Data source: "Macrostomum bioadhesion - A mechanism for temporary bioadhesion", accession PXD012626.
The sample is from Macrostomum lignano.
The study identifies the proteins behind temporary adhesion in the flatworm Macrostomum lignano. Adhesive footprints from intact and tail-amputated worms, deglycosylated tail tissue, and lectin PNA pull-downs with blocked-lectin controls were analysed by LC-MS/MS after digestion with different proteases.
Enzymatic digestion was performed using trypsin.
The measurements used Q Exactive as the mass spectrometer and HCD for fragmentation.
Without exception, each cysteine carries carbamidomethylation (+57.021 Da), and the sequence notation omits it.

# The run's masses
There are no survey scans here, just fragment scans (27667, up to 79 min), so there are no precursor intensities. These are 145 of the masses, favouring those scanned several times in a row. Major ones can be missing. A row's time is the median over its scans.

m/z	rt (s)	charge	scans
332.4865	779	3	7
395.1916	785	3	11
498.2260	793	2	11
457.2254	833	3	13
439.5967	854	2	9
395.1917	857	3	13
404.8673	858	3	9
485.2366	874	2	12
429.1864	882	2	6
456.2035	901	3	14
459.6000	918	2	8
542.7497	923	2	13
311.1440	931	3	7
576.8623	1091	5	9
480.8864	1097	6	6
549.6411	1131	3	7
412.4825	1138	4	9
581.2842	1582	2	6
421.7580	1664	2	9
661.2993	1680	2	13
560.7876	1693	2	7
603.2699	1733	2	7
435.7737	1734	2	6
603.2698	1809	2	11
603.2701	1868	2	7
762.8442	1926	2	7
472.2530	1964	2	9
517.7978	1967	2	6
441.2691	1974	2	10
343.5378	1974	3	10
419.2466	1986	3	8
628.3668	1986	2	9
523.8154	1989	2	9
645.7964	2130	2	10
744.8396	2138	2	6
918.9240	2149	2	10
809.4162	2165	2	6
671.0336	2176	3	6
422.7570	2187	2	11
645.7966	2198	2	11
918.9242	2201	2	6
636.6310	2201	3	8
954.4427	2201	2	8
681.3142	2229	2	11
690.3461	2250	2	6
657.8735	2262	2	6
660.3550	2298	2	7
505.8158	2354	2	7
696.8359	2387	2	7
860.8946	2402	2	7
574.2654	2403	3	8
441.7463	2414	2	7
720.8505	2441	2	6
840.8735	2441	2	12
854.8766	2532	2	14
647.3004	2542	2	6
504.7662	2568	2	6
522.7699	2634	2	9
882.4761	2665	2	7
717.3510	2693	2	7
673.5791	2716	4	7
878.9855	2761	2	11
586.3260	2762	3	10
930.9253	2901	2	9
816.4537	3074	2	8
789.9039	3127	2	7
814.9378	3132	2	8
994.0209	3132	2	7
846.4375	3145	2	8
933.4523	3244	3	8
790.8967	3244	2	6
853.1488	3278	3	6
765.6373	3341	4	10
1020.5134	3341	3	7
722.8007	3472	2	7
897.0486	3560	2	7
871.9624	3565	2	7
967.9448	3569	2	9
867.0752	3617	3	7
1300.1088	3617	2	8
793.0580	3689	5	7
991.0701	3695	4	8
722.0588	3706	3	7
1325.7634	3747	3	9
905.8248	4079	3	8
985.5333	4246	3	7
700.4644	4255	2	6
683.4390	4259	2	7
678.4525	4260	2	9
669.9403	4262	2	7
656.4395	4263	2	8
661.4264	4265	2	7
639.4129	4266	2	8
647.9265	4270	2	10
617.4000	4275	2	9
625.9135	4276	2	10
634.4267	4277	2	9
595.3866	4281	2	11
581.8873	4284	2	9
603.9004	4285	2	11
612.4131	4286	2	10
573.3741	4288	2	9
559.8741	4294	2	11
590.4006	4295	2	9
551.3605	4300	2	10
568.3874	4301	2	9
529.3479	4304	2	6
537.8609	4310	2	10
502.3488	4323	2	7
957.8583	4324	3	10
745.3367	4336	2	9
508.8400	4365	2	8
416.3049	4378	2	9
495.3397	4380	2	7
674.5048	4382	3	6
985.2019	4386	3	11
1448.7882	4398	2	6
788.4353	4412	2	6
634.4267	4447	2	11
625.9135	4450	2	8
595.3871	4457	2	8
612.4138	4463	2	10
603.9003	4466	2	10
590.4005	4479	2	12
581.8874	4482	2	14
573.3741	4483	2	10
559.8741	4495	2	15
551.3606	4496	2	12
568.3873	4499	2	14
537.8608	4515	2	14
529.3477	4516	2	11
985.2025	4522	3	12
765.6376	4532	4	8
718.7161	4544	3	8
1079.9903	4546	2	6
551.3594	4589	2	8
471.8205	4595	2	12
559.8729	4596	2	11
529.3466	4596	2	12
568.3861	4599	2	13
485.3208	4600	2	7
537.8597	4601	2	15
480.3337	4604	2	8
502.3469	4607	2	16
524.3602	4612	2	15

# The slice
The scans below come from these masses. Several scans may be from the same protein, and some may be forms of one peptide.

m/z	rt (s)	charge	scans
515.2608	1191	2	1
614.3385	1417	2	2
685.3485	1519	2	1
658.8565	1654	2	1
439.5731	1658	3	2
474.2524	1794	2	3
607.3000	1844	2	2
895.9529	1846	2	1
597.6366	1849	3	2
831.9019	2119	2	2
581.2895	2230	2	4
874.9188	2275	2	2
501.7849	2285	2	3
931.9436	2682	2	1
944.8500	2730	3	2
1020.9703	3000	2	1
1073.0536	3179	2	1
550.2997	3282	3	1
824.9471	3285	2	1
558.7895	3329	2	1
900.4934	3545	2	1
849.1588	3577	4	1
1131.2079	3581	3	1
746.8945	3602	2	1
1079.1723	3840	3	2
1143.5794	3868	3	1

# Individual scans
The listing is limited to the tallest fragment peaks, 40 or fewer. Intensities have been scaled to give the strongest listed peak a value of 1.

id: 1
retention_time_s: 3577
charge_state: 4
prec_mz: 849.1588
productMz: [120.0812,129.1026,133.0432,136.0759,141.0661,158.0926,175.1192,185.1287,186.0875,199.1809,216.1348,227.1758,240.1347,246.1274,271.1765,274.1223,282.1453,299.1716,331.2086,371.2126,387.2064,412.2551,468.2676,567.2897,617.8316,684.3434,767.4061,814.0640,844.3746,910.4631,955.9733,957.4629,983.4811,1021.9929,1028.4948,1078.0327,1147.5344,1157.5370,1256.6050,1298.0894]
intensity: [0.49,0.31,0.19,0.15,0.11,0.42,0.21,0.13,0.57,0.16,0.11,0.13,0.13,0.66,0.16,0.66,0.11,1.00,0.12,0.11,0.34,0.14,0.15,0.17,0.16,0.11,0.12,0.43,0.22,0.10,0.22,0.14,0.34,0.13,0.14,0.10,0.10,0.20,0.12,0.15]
Matched peaks: 175.1192 (y1), 331.2086 (y3), 468.2676 (y4), 684.3434 (y6), 844.3746 (y7), 957.4629 (y8), 1028.4948 (y9), 1157.5370 (y10), 1256.6050 (y11), 1147.5344 (y20^2), 186.0875 (b2), 299.1716 (b3), 412.2551 (b4), 282.1453 (b3-17), 158.0926 (a2), 271.1765 (a3), 185.1287 (AL internal), 199.1809 (LL-28 internal), 216.1348 (SK internal), 227.1758 (LL internal), 246.1274 (LC-28 internal), 274.1223 (LC internal), 387.2064 (LLC internal), 133.0432 (imm. C(cam)), 136.0759 (imm. Y)
Interpretation: NALLCILANDCDEAAYSKLVEALCSEHGVR as its M+2 isotope
ID confidence: fairly high, 90%
Source protein: 40S ribosomal protein S12 (BOX15_Mlig006428g1, A0A267FMV0)

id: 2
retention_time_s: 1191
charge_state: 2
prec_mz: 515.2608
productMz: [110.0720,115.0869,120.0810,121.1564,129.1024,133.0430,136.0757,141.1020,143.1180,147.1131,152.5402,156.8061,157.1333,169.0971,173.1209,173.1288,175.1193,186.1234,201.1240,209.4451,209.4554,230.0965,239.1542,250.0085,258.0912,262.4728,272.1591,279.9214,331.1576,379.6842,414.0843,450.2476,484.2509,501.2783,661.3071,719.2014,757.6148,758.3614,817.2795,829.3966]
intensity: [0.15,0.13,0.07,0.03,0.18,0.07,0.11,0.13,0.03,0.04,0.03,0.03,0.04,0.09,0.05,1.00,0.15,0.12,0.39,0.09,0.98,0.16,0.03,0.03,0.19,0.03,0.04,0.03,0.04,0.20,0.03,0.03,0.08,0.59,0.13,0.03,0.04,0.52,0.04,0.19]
Matched peaks: 175.1193 (y1), 501.2783 (y4), 661.3071 (y5), 331.1576 (y5^2), 758.3614 (y6), 379.6842 (y6^2), 829.3966 (y7), 201.1240 (b2), 272.1591 (b3), 484.2509 (y4-17), 173.1288 (a2), 141.1020 (AP-28 internal), 169.0971 (AP internal), 230.0965 (PC-28 internal), 258.0912 (PC internal), 133.0430 (imm. C(cam))
Interpretation: SIAPCPQTR
ID confidence: fairly high, 85%
Source protein: hydroxyacid-oxoacid transhydrogenase (A0A1I8G558)

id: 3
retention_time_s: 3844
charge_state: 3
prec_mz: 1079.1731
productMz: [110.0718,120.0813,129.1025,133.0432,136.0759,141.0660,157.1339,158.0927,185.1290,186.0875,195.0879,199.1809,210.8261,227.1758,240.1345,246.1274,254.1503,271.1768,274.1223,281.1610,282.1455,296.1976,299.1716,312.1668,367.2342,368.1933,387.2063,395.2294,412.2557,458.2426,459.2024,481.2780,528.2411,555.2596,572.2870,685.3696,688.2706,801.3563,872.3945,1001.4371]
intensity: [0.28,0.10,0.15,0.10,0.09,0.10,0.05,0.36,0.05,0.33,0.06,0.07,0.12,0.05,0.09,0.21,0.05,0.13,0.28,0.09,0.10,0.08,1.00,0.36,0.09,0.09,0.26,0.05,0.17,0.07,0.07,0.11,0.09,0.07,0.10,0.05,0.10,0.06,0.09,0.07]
Matched peaks: 312.1668 (y3), 528.2411 (y5), 688.2706 (y6), 801.3563 (y7), 872.3945 (y8), 1001.4371 (y9), 186.0875 (b2), 299.1716 (b3), 412.2557 (b4), 572.2870 (b5), 685.3696 (b6), 281.1610 (b3-18), 282.1455 (b3-17), 395.2294 (b4-17), 555.2596 (b5-17), 158.0927 (a2), 271.1768 (a3), 157.1339 (AL-28 internal), 185.1290 (AL internal), 195.0879 (HG internal), 199.1809 (LL-28 internal), 227.1758 (LL internal), 246.1274 (LC-28 internal), 274.1223 (LC internal), 387.2063 (LLC internal), 458.2426 (ALLC internal), 110.0718 (imm. H), 133.0432 (imm. C(cam)), 136.0759 (imm. Y)
Interpretation: NALLCILANDCDEAAYSKLVEALCSEHGV
ID confidence: fairly high, 90%
Source protein: 40S ribosomal protein S12 (BOX15_Mlig006428g1, A0A267FMV0)

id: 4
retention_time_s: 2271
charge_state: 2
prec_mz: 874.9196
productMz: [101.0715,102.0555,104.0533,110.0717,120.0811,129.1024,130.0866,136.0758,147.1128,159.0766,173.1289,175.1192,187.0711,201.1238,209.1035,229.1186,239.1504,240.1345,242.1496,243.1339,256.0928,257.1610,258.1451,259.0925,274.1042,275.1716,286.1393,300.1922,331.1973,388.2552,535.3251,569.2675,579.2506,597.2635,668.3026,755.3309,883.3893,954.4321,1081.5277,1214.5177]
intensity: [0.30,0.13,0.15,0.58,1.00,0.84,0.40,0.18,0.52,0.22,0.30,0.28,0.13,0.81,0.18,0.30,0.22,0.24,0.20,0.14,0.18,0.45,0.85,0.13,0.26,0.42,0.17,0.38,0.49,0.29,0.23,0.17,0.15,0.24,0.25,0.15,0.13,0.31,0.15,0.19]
Matched peaks: 147.1128 (y1), 275.1716 (y2), 388.2552 (y3), 535.3251 (y4), 1081.5277 (y9), 229.1186 (b2), 286.1393 (b3), 597.2635 (b6), 668.3026 (b7), 755.3309 (b8), 883.3893 (b9), 954.4321 (b10), 1214.5177 (b12), 129.1024 (y1-18), 130.0866 (y1-17), 257.1610 (y2-18), 579.2506 (b6-18), 201.1238 (a2), 258.1451 (a3), 569.2675 (a6), 159.0766 (AS internal), 209.1035 (HA internal), 242.1496 (LQ internal), 101.0715 (imm. Q), 102.0555 (imm. E), 104.0533 (imm. M), 110.0717 (imm. H), 120.0811 (imm. F)
Interpretation: DLGSSHASQAMEFLQK
ID confidence: high, 99%
Source protein: 40S ribosomal protein S12 (BOX15_Mlig006428g1, A0A267FMV0)

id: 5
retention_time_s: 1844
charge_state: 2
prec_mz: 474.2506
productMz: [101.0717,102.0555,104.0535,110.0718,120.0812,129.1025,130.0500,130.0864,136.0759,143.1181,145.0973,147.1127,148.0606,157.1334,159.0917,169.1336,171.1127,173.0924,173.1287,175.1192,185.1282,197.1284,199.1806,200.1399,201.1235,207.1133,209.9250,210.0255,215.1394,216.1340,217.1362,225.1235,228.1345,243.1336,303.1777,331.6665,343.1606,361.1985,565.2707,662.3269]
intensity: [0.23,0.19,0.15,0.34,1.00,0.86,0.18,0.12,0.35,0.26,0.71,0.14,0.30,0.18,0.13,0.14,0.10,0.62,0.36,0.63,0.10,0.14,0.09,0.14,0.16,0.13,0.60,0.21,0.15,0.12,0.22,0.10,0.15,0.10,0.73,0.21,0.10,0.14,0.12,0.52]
Matched peaks: 175.1192 (y1), 303.1777 (y2), 565.2707 (y4), 662.3269 (y5), 331.6665 (y5^2), 173.0924 (b2), 145.0973 (a2), 157.1334 (AL-28 internal), 185.1282 (AL internal), 101.0717 (imm. Q), 120.0812 (imm. F)
Interpretation: TALPFDQR
ID confidence: high, 98%
Source protein: hydroxyacid-oxoacid transhydrogenase (A0A1I8G558)

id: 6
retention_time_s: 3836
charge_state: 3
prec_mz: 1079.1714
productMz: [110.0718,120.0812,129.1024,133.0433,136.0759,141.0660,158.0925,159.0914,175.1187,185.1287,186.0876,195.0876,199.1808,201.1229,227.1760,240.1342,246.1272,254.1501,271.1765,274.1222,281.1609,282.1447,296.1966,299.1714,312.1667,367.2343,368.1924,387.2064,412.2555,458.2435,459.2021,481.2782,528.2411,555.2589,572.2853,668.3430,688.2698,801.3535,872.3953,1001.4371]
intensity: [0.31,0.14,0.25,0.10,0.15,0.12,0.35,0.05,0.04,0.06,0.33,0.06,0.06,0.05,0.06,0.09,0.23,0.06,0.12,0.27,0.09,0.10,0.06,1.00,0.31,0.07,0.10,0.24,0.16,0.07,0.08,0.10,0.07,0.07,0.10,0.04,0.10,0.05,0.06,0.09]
Same precursor as scan 3 and at about the same time. The peaks in common include that scan's b4, b5, y3, y5, y6, y7, y8 and y9.
Matched peaks: 312.1667 (y3), 528.2411 (y5), 688.2698 (y6), 801.3535 (y7), 872.3953 (y8), 1001.4371 (y9), 186.0876 (b2), 299.1714 (b3), 412.2555 (b4), 572.2853 (b5), 281.1609 (b3-18), 282.1447 (b3-17), 555.2589 (b5-17), 668.3430 (b6-17), 158.0925 (a2), 271.1765 (a3), 185.1287 (AL internal), 195.0876 (HG internal), 199.1808 (LL-28 internal), 227.1760 (LL internal), 246.1272 (LC-28 internal), 274.1222 (LC internal), 387.2064 (LLC internal), 458.2435 (ALLC internal), 110.0718 (imm. H), 133.0433 (imm. C(cam)), 136.0759 (imm. Y)
Interpretation: NALLCILANDCDEAAYSKLVEALCSEHGV
ID confidence: fairly high, 90%
Source protein: 40S ribosomal protein S12 (BOX15_Mlig006428g1, A0A267FMV0)

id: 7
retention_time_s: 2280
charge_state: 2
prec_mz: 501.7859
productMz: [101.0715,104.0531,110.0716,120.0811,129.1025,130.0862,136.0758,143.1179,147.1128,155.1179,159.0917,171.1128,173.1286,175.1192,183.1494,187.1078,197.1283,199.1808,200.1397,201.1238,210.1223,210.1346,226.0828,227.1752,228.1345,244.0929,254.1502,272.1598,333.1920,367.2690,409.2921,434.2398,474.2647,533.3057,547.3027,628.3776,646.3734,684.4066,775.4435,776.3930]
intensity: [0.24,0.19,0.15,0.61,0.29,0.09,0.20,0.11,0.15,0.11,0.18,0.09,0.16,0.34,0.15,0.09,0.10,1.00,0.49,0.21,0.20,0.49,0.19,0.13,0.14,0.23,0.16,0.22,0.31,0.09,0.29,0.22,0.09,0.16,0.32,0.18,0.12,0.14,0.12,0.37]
Matched peaks: 147.1128 (y1), 333.1920 (y2), 434.2398 (y3), 533.3057 (y4), 776.3930 (y7), 227.1752 (b2), 129.1025 (y1-18), 130.0862 (y1-17), 199.1808 (a2), 244.0929 (GAD internal), 159.0917 (imm. W)
Interpretation: LLGADVTWK
ID confidence: high, 99%
Source protein: hydroxyacid-oxoacid transhydrogenase (A0A1I8G558)

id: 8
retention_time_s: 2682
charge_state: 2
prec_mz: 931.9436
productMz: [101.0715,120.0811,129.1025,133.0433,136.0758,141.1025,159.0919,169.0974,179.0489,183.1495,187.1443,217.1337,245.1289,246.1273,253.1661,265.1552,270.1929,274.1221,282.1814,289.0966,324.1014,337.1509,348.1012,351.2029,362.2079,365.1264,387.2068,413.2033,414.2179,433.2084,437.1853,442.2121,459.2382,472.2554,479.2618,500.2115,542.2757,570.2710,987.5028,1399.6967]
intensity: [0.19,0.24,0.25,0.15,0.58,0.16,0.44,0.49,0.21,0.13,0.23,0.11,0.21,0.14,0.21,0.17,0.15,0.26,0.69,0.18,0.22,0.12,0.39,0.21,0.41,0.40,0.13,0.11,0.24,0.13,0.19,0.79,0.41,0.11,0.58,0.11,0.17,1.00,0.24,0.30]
Matched peaks: 179.0489 (y1), 365.1264 (y2), 270.1929 (b2), 987.5028 (b9), 1399.6967 (b13), 253.1661 (b2-17), 413.2033 (PISD internal), 101.0715 (imm. Q), 133.0433 (imm. C(cam)), 136.0758 (imm. Y), 159.0919 (imm. W)
Interpretation: LRPAYQGSNPISDVWC
ID confidence: fairly high, 85%
Source protein: hydroxyacid-oxoacid transhydrogenase (A0A1I8G558)

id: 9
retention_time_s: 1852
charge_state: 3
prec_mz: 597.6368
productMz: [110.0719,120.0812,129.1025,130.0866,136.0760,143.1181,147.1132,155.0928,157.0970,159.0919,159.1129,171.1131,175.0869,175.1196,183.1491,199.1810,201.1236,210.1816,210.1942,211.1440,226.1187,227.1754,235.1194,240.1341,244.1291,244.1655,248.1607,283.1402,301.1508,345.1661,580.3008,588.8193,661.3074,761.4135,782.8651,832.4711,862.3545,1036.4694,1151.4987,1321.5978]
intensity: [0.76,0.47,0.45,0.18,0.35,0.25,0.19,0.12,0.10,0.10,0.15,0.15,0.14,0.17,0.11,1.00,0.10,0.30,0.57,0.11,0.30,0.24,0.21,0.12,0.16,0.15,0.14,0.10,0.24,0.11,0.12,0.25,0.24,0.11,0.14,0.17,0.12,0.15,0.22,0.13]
Matched peaks: 147.1132 (y1), 248.1607 (y2), 761.4135 (y6), 1036.4694 (y8), 1151.4987 (y9), 1321.5978 (y11), 661.3074 (y11^2), 782.8651 (y14^2), 227.1754 (b2), 129.1025 (y1-18), 130.0866 (y1-17), 199.1810 (a2), 226.1187 (GSV-18 internal), 244.1291 (GSV internal), 301.1508 (GSVG internal)
Interpretation: ILGSVGIDCDEERVTK
ID confidence: fairly high, 90%
Source protein: Large ribosomal subunit protein P2 (BOX15_Mlig024093g1, A0A267EPU5)

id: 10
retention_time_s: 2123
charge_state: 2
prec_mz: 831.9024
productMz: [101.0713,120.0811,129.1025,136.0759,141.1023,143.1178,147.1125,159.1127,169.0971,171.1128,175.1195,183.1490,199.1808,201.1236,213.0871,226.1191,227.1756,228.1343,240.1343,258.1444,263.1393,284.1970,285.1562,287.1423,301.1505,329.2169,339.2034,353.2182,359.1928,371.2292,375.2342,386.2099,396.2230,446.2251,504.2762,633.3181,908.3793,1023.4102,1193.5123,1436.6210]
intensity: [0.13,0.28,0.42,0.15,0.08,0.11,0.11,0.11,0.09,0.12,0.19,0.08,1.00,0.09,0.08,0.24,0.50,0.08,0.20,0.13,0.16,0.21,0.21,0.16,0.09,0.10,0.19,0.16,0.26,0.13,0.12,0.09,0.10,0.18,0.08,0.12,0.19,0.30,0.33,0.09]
Relative to scan 9, this peptide measures about 128.10 Da lighter. The peaks in common include scan 9's b2. Shifted by that mass: that scan's y6 to 633.3181 (y5 here), y8 to 908.3793 (y7 here), y9 to 1023.4102 (y8 here), y11 to 1193.5123 (y10 here).
Matched peaks: 375.2342 (y3), 504.2762 (y4), 633.3181 (y5), 908.3793 (y7), 1023.4102 (y8), 1193.5123 (y10), 1436.6210 (y13), 227.1756 (b2), 284.1970 (b3), 371.2292 (b4), 201.1236 (y2-18), 353.2182 (b4-18), 199.1808 (a2), 143.1178 (LG-28 internal), 171.1128 (LG internal), 240.1343 (LGS-18 internal), 258.1444 (LGS internal), 301.1505 (GSVG internal)
Interpretation: ILGSVGIDCDEERVT
ID confidence: high, 99%
Source protein: Large ribosomal subunit protein P2 (BOX15_Mlig024093g1, A0A267EPU5)

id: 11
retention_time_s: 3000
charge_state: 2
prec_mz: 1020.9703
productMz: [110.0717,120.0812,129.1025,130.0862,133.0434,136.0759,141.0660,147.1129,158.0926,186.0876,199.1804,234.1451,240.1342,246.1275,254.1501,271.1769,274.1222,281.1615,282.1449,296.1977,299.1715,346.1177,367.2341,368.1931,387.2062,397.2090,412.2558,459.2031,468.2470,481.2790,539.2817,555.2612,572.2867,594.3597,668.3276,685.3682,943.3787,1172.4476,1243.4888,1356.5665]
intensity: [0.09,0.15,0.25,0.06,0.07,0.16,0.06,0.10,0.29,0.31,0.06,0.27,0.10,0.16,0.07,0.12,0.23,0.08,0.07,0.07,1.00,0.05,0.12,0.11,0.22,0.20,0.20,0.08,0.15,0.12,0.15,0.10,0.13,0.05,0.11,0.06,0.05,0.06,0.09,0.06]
Compared with scan 6, this peptide measures about 1194.57 Da lighter. The peaks in common include scan 6's b2, b3, b4 and b5.
Matched peaks: 147.1129 (y1), 234.1451 (y2), 397.2090 (y3), 468.2470 (y4), 539.2817 (y5), 668.3276 (y6), 943.3787 (y8), 1172.4476 (y10), 1243.4888 (y11), 1356.5665 (y12), 186.0876 (b2), 299.1715 (b3), 412.2558 (b4), 572.2867 (b5), 685.3682 (b6), 129.1025 (y1-18), 130.0862 (y1-17), 281.1615 (b3-18), 282.1449 (b3-17), 555.2612 (b5-17), 158.0926 (a2), 271.1769 (a3), 246.1275 (LC-28 internal), 274.1222 (LC internal), 387.2062 (LLC internal), 133.0434 (imm. C(cam)), 136.0759 (imm. Y)
Interpretation: NALLCILANDCDEAAYSK
ID confidence: high, 99%
Source protein: 40S ribosomal protein S12 (BOX15_Mlig006428g1, A0A267FMV0)

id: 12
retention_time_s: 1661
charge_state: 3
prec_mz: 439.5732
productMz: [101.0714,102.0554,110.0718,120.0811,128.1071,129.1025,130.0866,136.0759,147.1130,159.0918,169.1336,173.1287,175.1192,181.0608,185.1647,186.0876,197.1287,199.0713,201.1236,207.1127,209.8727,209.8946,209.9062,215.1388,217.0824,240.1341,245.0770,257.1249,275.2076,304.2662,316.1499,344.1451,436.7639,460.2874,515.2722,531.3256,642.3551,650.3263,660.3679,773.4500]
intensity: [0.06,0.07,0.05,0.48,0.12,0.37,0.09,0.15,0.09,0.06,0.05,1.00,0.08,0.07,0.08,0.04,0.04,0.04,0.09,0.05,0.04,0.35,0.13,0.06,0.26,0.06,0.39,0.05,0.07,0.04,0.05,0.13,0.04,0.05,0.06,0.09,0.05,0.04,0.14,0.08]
Matched peaks: 147.1130 (y1), 275.2076 (y2), 460.2874 (y4), 531.3256 (y5), 660.3679 (y6), 773.4500 (y7), 436.7639 (y8^2), 201.1236 (b2), 316.1499 (b3), 129.1025 (y1-18), 130.0866 (y1-17), 642.3551 (y6-18), 173.1287 (a2), 257.1249 (AGQ internal), 344.1451 (DEV internal), 101.0714 (imm. Q), 102.0554 (imm. E)
Interpretation: SIDEVIEAGQKK
ID confidence: high, 99%
Source protein: Large ribosomal subunit protein P2 (BOX15_Mlig024093g1, A0A267EPU5)

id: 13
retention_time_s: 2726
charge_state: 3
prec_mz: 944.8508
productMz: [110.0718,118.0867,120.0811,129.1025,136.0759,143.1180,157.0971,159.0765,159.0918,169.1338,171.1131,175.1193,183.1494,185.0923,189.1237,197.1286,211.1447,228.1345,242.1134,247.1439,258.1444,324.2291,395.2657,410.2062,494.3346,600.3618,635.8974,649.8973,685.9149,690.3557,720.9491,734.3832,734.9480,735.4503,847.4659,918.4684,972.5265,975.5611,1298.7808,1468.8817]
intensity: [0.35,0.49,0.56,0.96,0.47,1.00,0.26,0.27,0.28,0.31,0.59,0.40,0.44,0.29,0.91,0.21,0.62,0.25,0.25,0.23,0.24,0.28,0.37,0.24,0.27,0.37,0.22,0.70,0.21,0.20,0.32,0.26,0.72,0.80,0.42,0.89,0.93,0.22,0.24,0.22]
Matched peaks: 118.0867 (y1), 189.1237 (y2), 171.1131 (b2), 734.3832 (b7), 847.4659 (b8), 975.5611 (b9), 1298.7808 (b12), 649.8973 (b12^2), 1468.8817 (b14), 734.9480 (b14^2), 143.1180 (a2), 228.1345 (GVA internal), 258.1444 (TGV internal), 324.2291 (PLI internal), 395.2657 (PLIA internal), 494.3346 (PLIAV internal), 110.0718 (imm. H), 735.4503 (b14^2+i)
Interpretation: GLPVTHELKPLIAVPTTSGTGSETTGVAV
ID confidence: fairly high, 90%
Source protein: hydroxyacid-oxoacid transhydrogenase (A0A1I8G558)

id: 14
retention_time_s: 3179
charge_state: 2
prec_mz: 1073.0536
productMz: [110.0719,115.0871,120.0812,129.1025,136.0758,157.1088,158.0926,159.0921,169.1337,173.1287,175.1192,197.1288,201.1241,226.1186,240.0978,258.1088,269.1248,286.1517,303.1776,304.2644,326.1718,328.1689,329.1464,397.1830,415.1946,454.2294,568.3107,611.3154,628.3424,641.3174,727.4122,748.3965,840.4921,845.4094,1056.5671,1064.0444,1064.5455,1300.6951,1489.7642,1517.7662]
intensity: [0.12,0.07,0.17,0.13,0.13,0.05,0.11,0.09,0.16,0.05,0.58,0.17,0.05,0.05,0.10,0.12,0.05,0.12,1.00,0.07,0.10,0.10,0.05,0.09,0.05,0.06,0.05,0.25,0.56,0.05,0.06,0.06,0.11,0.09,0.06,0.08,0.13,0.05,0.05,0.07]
Matched peaks: none made
Interpretation: none found

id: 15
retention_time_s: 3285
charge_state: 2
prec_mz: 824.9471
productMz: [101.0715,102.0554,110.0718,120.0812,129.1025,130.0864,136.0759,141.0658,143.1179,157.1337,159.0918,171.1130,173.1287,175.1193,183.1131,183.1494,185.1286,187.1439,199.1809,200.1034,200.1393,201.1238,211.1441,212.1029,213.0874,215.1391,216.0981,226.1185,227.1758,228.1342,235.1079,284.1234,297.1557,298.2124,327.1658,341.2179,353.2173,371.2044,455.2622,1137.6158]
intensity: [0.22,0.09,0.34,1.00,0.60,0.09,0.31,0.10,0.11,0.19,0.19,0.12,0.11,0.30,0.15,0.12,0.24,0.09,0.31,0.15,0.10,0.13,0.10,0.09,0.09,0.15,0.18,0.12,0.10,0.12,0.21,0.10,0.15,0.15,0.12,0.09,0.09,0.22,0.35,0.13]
Matched peaks: 175.1193 (y1), 1137.6158 (y10), 171.1130 (b2), 228.1342 (b3), 143.1179 (a2), 200.1393 (a3), 120.0812 (imm. F)
Interpretation: IGGGGGLGSMFADILKR
ID confidence: fairly high, 90%
Source protein: EF-hand domain-containing protein (BOX15_Mlig010518g1, A0A267G2A9)

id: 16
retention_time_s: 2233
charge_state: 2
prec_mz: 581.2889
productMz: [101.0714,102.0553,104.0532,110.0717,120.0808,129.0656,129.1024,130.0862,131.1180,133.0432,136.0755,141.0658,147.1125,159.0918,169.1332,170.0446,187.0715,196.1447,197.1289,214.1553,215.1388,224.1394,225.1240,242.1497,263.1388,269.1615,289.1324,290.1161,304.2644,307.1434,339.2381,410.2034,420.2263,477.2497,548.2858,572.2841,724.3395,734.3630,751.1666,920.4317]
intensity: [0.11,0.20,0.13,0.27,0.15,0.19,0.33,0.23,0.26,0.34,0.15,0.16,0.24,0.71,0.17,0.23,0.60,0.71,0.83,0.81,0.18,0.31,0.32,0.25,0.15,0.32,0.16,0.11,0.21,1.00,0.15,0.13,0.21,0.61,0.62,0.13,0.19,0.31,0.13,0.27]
Matched peaks: 147.1125 (y1), 307.1434 (y2), 420.2263 (y3), 477.2497 (y4), 548.2858 (y5), 734.3630 (y6), 920.4317 (y8), 242.1497 (b2), 129.1024 (y1-18), 130.0862 (y1-17), 289.1324 (y2-18), 290.1161 (y2-17), 224.1394 (b2-18), 225.1240 (b2-17), 410.2034 (b4-18), 724.3395 (b7-18), 101.0714 (a1), 214.1553 (a2), 572.2841 (precursor-18^2), 129.0656 (AG internal), 187.0715 (GE internal), 102.0553 (imm. E), 133.0432 (imm. C(cam)), 159.0918 (imm. W)
Interpretation: QLGEWAGLCK
ID confidence: high, 99%
Source protein: 40S ribosomal protein S12 (BOX15_Mlig006428g1, A0A267FMV0)

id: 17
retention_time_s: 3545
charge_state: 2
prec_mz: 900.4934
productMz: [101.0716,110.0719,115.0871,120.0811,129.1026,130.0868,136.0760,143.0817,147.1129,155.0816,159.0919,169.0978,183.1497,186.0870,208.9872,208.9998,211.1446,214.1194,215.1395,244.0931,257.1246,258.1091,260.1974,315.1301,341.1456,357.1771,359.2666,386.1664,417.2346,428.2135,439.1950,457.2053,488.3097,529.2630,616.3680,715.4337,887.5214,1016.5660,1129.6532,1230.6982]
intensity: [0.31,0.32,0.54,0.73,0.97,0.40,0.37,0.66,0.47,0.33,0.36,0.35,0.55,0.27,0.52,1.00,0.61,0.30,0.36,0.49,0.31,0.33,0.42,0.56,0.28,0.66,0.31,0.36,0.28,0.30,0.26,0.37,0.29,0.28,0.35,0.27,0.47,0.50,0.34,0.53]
Matched peaks: 147.1129 (y1), 260.1974 (y2), 359.2666 (y3), 488.3097 (y4), 616.3680 (y5), 715.4337 (y6), 887.5214 (y8), 1016.5660 (y9), 1129.6532 (y10), 1230.6982 (y11), 143.0817 (b2), 214.1194 (b3), 457.2053 (b6), 129.1026 (y1-18), 130.0868 (y1-17), 439.1950 (b6-18), 115.0871 (a2), 186.0870 (AGG internal), 244.0931 (GGE internal), 257.1246 (AAGG internal), 315.1301 (AGGE internal), 357.1771 (VQE internal), 428.2135 (AVQE internal), 101.0716 (imm. Q)
Interpretation: AAAGGELTLETAVQEVLK
ID confidence: high, 99%
Source protein: 40S ribosomal protein S12 (BOX15_Mlig006428g1, A0A267FMV0)

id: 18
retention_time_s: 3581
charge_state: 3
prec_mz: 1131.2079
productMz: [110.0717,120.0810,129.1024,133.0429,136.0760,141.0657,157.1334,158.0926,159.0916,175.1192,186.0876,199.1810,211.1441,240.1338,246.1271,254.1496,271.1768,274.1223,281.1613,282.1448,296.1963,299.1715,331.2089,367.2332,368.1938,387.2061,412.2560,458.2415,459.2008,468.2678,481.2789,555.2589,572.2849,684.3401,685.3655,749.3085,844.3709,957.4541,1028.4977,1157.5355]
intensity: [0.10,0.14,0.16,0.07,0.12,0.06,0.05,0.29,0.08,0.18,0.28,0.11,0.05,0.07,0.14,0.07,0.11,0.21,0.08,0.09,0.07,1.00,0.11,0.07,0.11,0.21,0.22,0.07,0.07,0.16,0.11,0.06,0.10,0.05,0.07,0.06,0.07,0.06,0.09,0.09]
Compared with scan 3, the neutral mass is about 156.10 Da heavier. The peaks in common include that scan's b2, b3, b4, b5 and b6. Shifted by that mass: scan 3's y3 to 468.2678 (y4 here), y5 to 684.3401 (y6 here), y6 to 844.3709 (y7 here), y7 to 957.4541 (y8 here), y8 to 1028.4977 (y9 here).
Matched peaks: 175.1192 (y1), 331.2089 (y3), 468.2678 (y4), 684.3401 (y6), 844.3709 (y7), 957.4541 (y8), 1028.4977 (y9), 1157.5355 (y10), 186.0876 (b2), 299.1715 (b3), 412.2560 (b4), 572.2849 (b5), 685.3655 (b6), 281.1613 (b3-18), 282.1448 (b3-17), 555.2589 (b5-17), 158.0926 (a2), 271.1768 (a3), 246.1271 (LC-28 internal), 274.1223 (LC internal), 387.2061 (LLC internal), 458.2415 (ALLC internal), 110.0717 (imm. H), 133.0429 (imm. C(cam)), 136.0760 (imm. Y)
Interpretation: NALLCILANDCDEAAYSKLVEALCSEHGVR
ID confidence: fairly high, 90%
Source protein: 40S ribosomal protein S12 (BOX15_Mlig006428g1, A0A267FMV0)

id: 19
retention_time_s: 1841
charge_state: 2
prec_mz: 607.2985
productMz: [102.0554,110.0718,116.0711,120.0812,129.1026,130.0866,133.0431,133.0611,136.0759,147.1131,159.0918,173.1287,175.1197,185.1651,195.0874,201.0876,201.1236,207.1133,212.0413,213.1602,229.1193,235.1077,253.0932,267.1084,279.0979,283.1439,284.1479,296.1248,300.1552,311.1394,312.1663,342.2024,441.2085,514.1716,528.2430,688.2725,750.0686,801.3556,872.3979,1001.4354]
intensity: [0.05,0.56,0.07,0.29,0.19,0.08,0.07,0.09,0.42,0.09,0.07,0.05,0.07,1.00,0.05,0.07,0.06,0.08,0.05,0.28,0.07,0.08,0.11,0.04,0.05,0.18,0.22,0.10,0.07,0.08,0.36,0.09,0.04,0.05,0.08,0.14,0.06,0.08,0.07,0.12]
Compared with scan 6, this peptide measures about 2021.91 Da lighter. Shared peaks include that scan's y3, y5, y6, y7, y8 and y9.
Matched peaks: 312.1663 (y3), 441.2085 (y4), 528.2430 (y5), 688.2725 (y6), 801.3556 (y7), 872.3979 (y8), 1001.4354 (y9), 213.1602 (b2), 342.2024 (b3), 185.1651 (a2), 195.0874 (HG internal), 201.0876 (EA internal), 201.1236 (VE-28 internal), 229.1193 (VE internal), 267.1084 (EH internal), 300.1552 (VEA internal), 514.1716 (CSEH internal), 102.0554 (imm. E), 110.0718 (imm. H), 133.0431 (imm. C(cam))
Interpretation: LVEALCSEHGV
ID confidence: high, 99%
Source protein: 40S ribosomal protein S12 (BOX15_Mlig006428g1, A0A267FMV0)

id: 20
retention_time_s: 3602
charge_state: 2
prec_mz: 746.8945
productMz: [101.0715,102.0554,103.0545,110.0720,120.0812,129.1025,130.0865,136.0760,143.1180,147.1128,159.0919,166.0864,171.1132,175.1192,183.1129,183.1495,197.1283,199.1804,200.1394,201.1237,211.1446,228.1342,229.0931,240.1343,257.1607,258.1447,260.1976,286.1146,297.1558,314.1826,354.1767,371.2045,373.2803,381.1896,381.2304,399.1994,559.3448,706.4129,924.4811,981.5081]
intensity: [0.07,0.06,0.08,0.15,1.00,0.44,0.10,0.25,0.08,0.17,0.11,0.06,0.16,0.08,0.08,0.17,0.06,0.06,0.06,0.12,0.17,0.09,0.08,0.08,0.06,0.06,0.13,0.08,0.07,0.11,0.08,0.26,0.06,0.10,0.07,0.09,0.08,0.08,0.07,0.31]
Relative to scan 15, the neutral mass is about 156.11 Da lighter. The peaks in common include that scan's b2 and b3. Shifted by that mass: scan 15's y10 to 981.5081 (y9 here).
Matched peaks: 147.1128 (y1), 260.1976 (y2), 373.2803 (y3), 559.3448 (y5), 706.4129 (y6), 924.4811 (y8), 981.5081 (y9), 171.1132 (b2), 228.1342 (b3), 399.1994 (b6), 129.1025 (y1-18), 130.0865 (y1-17), 381.1896 (b6-18), 143.1180 (a2), 200.1394 (a3), 371.2045 (a6), 229.0931 (GGGG internal), 240.1343 (LGS-18 internal), 258.1447 (LGS internal), 120.0812 (imm. F)
Interpretation: IGGGGGLGSMFADILK
ID confidence: high, 99%
Source protein: EF-hand domain-containing protein (BOX15_Mlig010518g1, A0A267G2A9)

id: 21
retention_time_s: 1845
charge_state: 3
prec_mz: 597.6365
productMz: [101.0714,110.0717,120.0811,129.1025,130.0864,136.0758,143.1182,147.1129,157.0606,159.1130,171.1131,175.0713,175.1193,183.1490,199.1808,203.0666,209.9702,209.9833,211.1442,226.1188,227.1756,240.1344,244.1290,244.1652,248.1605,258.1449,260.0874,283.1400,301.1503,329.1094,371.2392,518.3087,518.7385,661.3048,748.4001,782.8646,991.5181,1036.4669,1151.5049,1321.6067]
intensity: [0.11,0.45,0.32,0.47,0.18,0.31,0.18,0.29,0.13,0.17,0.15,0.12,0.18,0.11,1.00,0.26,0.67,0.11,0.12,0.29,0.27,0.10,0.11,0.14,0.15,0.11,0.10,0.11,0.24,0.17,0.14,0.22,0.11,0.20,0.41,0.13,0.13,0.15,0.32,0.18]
Same precursor as scan 9 and at about the same time. The peaks in common include that scan's b2, y1, y2, y8, y9, y11, y11^2 and y14^2.
Matched peaks: 147.1129 (y1), 248.1605 (y2), 1036.4669 (y8), 518.7385 (y8^2), 1151.5049 (y9), 1321.6067 (y11), 661.3048 (y11^2), 782.8646 (y14^2), 227.1756 (b2), 129.1025 (y1-18), 130.0864 (y1-17), 199.1808 (a2), 226.1188 (GSV-18 internal), 240.1344 (LGS-18 internal), 244.1290 (GSV internal), 258.1449 (LGS internal), 301.1503 (GSVG internal)
Interpretation: ILGSVGIDCDEERVTK
ID confidence: fairly high, 90%
Source protein: Large ribosomal subunit protein P2 (BOX15_Mlig024093g1, A0A267EPU5)
Further peaks fit a co-eluting peptide: SDGSVTEFPVR/2 at m/z 597.29, with 175.1193 (y1), 203.0666 (b2), 260.0874 (b3), 371.2392 (y3), 518.3087 (y4), 748.4001 (y6), 991.5181 (y9)

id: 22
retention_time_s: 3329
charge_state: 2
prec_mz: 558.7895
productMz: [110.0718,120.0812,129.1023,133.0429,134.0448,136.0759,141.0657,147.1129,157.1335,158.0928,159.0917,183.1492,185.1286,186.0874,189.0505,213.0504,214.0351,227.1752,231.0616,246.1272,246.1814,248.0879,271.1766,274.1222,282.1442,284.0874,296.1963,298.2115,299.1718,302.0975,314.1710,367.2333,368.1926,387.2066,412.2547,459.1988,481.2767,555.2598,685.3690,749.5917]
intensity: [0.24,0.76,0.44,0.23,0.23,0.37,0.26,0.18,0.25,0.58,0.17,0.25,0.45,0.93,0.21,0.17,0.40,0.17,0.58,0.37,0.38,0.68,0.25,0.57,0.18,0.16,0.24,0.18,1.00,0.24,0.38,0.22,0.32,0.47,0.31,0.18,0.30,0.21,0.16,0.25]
Compared with scan 11, the neutral mass is about 924.36 Da lighter. Shared peaks include scan 11's b2, b3, b4 and b6. Shifted by that mass: that scan's y10 to 248.0879 (y2 here).
Matched peaks: 134.0448 (y1), 248.0879 (y2), 186.0874 (b2), 299.1718 (b3), 412.2547 (b4), 685.3690 (b6), 231.0616 (y2-17), 302.0975 (y3-17), 282.1442 (b3-17), 555.2598 (b5-17), 158.0928 (a2), 271.1766 (a3), 298.2115 (ALL internal), 387.2066 (LLC internal), 133.0429 (imm. C(cam))
Interpretation: NALLCILAND
ID confidence: high, 99%
Source protein: 40S ribosomal protein S12 (BOX15_Mlig006428g1, A0A267FMV0)

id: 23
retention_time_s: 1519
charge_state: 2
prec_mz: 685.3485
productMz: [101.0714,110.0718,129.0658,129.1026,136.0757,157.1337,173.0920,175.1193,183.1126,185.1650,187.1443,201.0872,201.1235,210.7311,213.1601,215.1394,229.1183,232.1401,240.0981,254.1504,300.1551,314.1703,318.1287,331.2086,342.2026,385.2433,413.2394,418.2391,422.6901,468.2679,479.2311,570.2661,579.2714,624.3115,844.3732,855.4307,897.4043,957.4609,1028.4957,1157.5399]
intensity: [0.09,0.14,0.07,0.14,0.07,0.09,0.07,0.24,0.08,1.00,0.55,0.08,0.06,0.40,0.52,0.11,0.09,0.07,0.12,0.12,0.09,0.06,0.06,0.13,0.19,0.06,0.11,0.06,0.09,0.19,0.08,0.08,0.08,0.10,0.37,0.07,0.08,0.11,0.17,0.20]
Compared with scan 19, the neutral mass is about 156.10 Da heavier. Shared peaks include scan 19's b2 and b3. Shifted by that mass: that scan's y3 to 468.2679 (y4 here), y6 to 844.3732 (y7 here), y7 to 957.4609 (y8 here), y8 to 1028.4957 (y9 here), y9 to 1157.5399 (y10 here).
Matched peaks: 175.1193 (y1), 331.2086 (y3), 468.2679 (y4), 844.3732 (y7), 422.6901 (y7^2), 957.4609 (y8), 479.2311 (y8^2), 1028.4957 (y9), 1157.5399 (y10), 579.2714 (y10^2), 213.1601 (b2), 342.2026 (b3), 413.2394 (b4), 570.2661 (y10-18^2), 185.1650 (a2), 385.2433 (a4), 173.0920 (EA-28 internal), 201.0872 (EA internal), 201.1235 (VE-28 internal), 229.1183 (VE internal), 300.1551 (VEA internal), 314.1703 (EAL internal), 110.0718 (imm. H)
Interpretation: LVEALCSEHGVR
ID confidence: high, 99%
Source protein: 40S ribosomal protein S12 (BOX15_Mlig006428g1, A0A267FMV0)

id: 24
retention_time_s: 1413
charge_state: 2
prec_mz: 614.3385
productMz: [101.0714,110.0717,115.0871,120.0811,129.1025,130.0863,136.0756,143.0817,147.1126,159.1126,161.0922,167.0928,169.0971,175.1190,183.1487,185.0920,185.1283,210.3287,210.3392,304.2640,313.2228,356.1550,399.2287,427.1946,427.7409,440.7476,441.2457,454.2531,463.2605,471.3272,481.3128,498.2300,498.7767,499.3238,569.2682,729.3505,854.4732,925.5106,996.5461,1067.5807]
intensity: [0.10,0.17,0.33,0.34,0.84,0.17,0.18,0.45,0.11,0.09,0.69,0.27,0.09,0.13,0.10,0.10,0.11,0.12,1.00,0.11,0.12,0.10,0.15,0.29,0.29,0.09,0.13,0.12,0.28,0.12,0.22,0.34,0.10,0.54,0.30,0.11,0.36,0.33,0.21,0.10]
Matched peaks: 161.0922 (y2), 729.3505 (y10), 313.2228 (b3), 499.3238 (b5), 399.2287 (b9^2), 854.4732 (b10), 427.7409 (b10^2), 925.5106 (b11), 463.2605 (b11^2), 996.5461 (b12), 498.7767 (b12^2), 1067.5807 (b13), 143.0817 (y2-18), 481.3128 (b5-18), 454.2531 (b11-18^2), 471.3272 (a5), 356.1550 (PSGGG internal), 427.1946 (PSGGGA internal)
Interpretation: KLASVPSGGGAAAAA
ID confidence: high, 99%
Source protein: Large ribosomal subunit protein P2 (BOX15_Mlig024093g1, A0A267EPU5)

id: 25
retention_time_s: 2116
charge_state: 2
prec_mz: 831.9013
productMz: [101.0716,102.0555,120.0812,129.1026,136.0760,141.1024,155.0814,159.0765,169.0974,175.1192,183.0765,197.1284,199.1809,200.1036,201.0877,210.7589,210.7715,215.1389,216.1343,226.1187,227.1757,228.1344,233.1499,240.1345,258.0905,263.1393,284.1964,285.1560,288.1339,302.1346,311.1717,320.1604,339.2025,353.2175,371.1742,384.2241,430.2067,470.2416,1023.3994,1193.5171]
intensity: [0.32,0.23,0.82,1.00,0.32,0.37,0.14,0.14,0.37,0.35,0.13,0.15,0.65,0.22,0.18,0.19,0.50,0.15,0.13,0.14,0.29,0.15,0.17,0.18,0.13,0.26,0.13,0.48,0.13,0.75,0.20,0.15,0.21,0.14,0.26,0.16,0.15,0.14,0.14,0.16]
Same precursor as scan 10 and at about the same time. The peaks in common include that scan's b2, b3, y8 and y10.
Matched peaks: 1023.3994 (y8), 1193.5171 (y10), 227.1757 (b2), 284.1964 (b3), 102.0555 (y1-18), 353.2175 (b4-18), 199.1809 (a2)
Interpretation: ILGSVGIDCDEERVT
ID confidence: medium, 70%
Source protein: Large ribosomal subunit protein P2 (BOX15_Mlig024093g1, A0A267EPU5), if the peptide is right

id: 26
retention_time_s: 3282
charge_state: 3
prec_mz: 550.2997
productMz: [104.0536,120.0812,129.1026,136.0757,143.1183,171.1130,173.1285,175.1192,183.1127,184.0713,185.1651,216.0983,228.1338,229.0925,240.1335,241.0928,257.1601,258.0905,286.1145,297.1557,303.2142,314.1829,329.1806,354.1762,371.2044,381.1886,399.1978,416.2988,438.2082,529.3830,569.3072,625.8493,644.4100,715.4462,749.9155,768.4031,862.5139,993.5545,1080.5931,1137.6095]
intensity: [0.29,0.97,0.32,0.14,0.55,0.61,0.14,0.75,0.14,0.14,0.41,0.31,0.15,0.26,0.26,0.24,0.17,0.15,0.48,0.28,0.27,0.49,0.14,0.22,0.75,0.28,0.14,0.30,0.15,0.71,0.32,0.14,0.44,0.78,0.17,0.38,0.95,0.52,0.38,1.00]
The same neutral mass as scan 15, at another charge and at about the same time. The peaks in common include that scan's b2, b3, y1 and y10.
Matched peaks: 175.1192 (y1), 303.2142 (y2), 416.2988 (y3), 529.3830 (y4), 644.4100 (y5), 715.4462 (y6), 862.5139 (y7), 993.5545 (y8), 1080.5931 (y9), 1137.6095 (y10), 625.8493 (y11^2), 768.4031 (y16^2), 171.1130 (b2), 228.1338 (b3), 399.1978 (b6), 569.3072 (b8), 381.1886 (b6-18), 143.1183 (a2), 371.2044 (a6), 229.0925 (GGGG internal), 104.0536 (imm. M), 120.0812 (imm. F)
Interpretation: IGGGGGLGSMFADILKR
ID confidence: high, 99%
Source protein: EF-hand domain-containing protein (BOX15_Mlig010518g1, A0A267G2A9)

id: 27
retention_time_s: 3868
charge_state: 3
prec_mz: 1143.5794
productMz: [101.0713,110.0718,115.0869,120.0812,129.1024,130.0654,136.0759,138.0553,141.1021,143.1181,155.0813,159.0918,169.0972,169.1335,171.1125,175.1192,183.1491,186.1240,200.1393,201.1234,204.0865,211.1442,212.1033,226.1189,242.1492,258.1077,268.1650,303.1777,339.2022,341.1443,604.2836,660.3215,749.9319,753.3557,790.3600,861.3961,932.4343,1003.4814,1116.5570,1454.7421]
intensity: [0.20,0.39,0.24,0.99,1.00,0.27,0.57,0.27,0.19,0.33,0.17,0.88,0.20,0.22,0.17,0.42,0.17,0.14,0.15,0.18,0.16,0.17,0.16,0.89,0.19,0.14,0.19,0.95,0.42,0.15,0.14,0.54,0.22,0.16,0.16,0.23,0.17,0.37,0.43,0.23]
Matched peaks: 175.1192 (y1), 303.1777 (y2), 604.2836 (y4), 790.3600 (y5), 861.3961 (y6), 932.4343 (y7), 1003.4814 (y8), 1116.5570 (y9), 1454.7421 (y12), 171.1125 (b2), 268.1650 (b3), 143.1181 (a2), 258.1077 (AAD internal), 339.2022 (PQI internal), 341.1443 (DPQ internal), 101.0713 (imm. Q), 110.0718 (imm. H), 159.0918 (imm. W)
Interpretation: AVPGLQGHVGQSTAADWLADPQILAAAWWDQR
ID confidence: fairly high, 90%
Source protein: SCP domain-containing protein (A0A1I8HK41)

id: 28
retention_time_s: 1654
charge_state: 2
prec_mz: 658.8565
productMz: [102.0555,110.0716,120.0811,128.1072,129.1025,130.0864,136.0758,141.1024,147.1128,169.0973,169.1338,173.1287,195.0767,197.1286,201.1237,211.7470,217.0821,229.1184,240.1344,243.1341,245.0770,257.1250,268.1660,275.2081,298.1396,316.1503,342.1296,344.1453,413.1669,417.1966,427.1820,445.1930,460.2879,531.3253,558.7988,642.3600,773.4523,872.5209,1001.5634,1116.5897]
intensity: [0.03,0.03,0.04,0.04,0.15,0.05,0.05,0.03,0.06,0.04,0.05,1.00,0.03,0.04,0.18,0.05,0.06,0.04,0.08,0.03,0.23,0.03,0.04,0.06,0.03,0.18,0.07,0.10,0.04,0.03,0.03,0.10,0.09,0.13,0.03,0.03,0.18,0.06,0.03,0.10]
Same neutral mass as scan 12, at another charge and at about the same time. Shared peaks include scan 12's b2, b3, y1, y2, y4, y5 and y7.
Matched peaks: 147.1128 (y1), 275.2081 (y2), 460.2879 (y4), 531.3253 (y5), 773.4523 (y7), 872.5209 (y8), 1001.5634 (y9), 1116.5897 (y10), 558.7988 (y10^2), 201.1237 (b2), 316.1503 (b3), 445.1930 (b4), 129.1025 (y1-18), 130.0864 (y1-17), 642.3600 (y6-18), 298.1396 (b3-18), 427.1820 (b4-18), 173.1287 (a2), 417.1966 (a4), 217.0821 (DE-28 internal), 229.1184 (ID internal), 243.1341 (IE internal), 245.0770 (DE internal), 257.1250 (AGQ internal), 344.1453 (DEV internal), 102.0555 (imm. E)
Interpretation: SIDEVIEAGQKK
ID confidence: high, 99%
Source protein: Large ribosomal subunit protein P2 (BOX15_Mlig024093g1, A0A267EPU5)

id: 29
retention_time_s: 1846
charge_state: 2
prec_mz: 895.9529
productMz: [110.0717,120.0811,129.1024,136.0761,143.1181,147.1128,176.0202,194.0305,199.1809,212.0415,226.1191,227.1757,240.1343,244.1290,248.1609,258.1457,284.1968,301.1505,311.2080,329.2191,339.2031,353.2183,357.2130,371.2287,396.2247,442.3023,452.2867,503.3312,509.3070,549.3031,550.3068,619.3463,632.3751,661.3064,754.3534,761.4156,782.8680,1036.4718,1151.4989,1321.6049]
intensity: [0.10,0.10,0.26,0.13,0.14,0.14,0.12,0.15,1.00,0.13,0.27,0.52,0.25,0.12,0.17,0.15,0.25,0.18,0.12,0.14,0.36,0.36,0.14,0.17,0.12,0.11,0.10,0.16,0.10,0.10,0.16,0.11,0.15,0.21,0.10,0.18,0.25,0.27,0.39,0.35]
The same neutral mass as scan 9, at another charge and at about the same time. Shared peaks include that scan's y1, y2, y6, y8, y9, y11, y11^2 and y14^2.
Matched peaks: 147.1128 (y1), 248.1609 (y2), 503.3312 (y4), 632.3751 (y5), 761.4156 (y6), 1036.4718 (y8), 1151.4989 (y9), 1321.6049 (y11), 661.3064 (y11^2), 754.3534 (y13^2), 782.8680 (y14^2), 227.1757 (b2), 284.1968 (b3), 371.2287 (b4), 129.1024 (y1-18), 329.2191 (y3-18), 353.2183 (b4-18), 452.2867 (b5-18), 509.3070 (b6-18), 199.1809 (a2), 226.1191 (GSV-18 internal), 240.1343 (LGS-18 internal), 244.1290 (GSV internal), 258.1457 (LGS internal), 301.1505 (GSVG internal), 357.2130 (LGSV internal)
Interpretation: ILGSVGIDCDEERVTK
ID confidence: high, 99%
Source protein: Large ribosomal subunit protein P2 (BOX15_Mlig024093g1, A0A267EPU5)

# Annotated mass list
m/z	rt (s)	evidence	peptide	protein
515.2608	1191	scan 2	SIAPCPQTR	hydroxyacid-oxoacid transhydrogenase (A0A1I8G558)
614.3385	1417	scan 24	KLASVPSGGGAAAAA	Large ribosomal subunit protein P2 (A0A267EPU5)
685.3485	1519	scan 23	LVEALCSEHGVR	40S ribosomal protein S12 (A0A267FMV0)
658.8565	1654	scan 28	SIDEVIEAGQKK	Large ribosomal subunit protein P2 (A0A267EPU5)
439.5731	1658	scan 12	SIDEVIEAGQKK	Large ribosomal subunit protein P2 (A0A267EPU5)
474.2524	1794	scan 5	TALPFDQR	hydroxyacid-oxoacid transhydrogenase (A0A1I8G558)
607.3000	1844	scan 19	LVEALCSEHGV	40S ribosomal protein S12 (A0A267FMV0)
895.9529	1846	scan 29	ILGSVGIDCDEERVTK	Large ribosomal subunit protein P2 (A0A267EPU5)
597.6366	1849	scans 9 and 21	ILGSVGIDCDEERVTK	Large ribosomal subunit protein P2 (A0A267EPU5)
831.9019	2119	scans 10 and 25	ILGSVGIDCDEERVT	Large ribosomal subunit protein P2 (A0A267EPU5)
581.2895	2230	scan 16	QLGEWAGLCK	40S ribosomal protein S12 (A0A267FMV0)
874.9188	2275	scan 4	DLGSSHASQAMEFLQK	40S ribosomal protein S12 (A0A267FMV0)
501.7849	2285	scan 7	LLGADVTWK	hydroxyacid-oxoacid transhydrogenase (A0A1I8G558)
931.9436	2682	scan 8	LRPAYQGSNPISDVWC	hydroxyacid-oxoacid transhydrogenase (A0A1I8G558)
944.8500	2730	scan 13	GLPVTHELKPLIAVPTTSGTGSETTGVAV	hydroxyacid-oxoacid transhydrogenase (A0A1I8G558)
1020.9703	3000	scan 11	NALLCILANDCDEAAYSK	40S ribosomal protein S12 (A0A267FMV0)
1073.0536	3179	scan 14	unknown	-
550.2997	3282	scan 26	IGGGGGLGSMFADILKR	EF-hand domain-containing protein (A0A267G2A9)
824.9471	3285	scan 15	IGGGGGLGSMFADILKR	EF-hand domain-containing protein (A0A267G2A9)
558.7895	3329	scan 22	NALLCILAND	40S ribosomal protein S12 (A0A267FMV0)
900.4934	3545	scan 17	AAAGGELTLETAVQEVLK	40S ribosomal protein S12 (A0A267FMV0)
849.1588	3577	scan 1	NALLCILANDCDEAAYSKLVEALCSEHGVR as its M+2 isotope	40S ribosomal protein S12 (A0A267FMV0)
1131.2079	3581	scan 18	NALLCILANDCDEAAYSKLVEALCSEHGVR	40S ribosomal protein S12 (A0A267FMV0)
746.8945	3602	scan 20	IGGGGGLGSMFADILK	EF-hand domain-containing protein (A0A267G2A9)
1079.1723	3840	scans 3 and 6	NALLCILANDCDEAAYSKLVEALCSEHGV	40S ribosomal protein S12 (A0A267FMV0)
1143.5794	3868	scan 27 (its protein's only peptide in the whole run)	AVPGLQGHVGQSTAADWLADPQILAAAWWDQR	SCP domain-containing protein (A0A1I8HK41) (rests on one peptide)

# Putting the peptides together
- Scans 1, 3, 4, 6, 11, 16, 17, 18, 19, 22 and 23: 9 peptides of 40S ribosomal protein S12 (BOX15_Mlig006428g1, A0A267FMV0). These scans cover residues 24-41, 64-93, 102-111 and 131-146 of its 149 residues.
- Scans 2, 5, 7, 8 and 13: 5 peptides of hydroxyacid-oxoacid transhydrogenase (A0A1I8G558). These scans cover residues 178-206, 259-266, 275-290, 398-406 and 457-465 of its 600 residues.
- Scans 9, 10, 12, 21, 24, 28 and 29: 4 peptides of Large ribosomal subunit protein P2 (BOX15_Mlig024093g1, A0A267EPU5). These scans cover residues 46-61 and 70-95 of its 130 residues. Scan 25 may belong here too.
- Scans 15, 20 and 26: 2 peptides of EF-hand domain-containing protein (BOX15_Mlig010518g1, A0A267G2A9). These scans cover residues 421-437 of its 476 residues.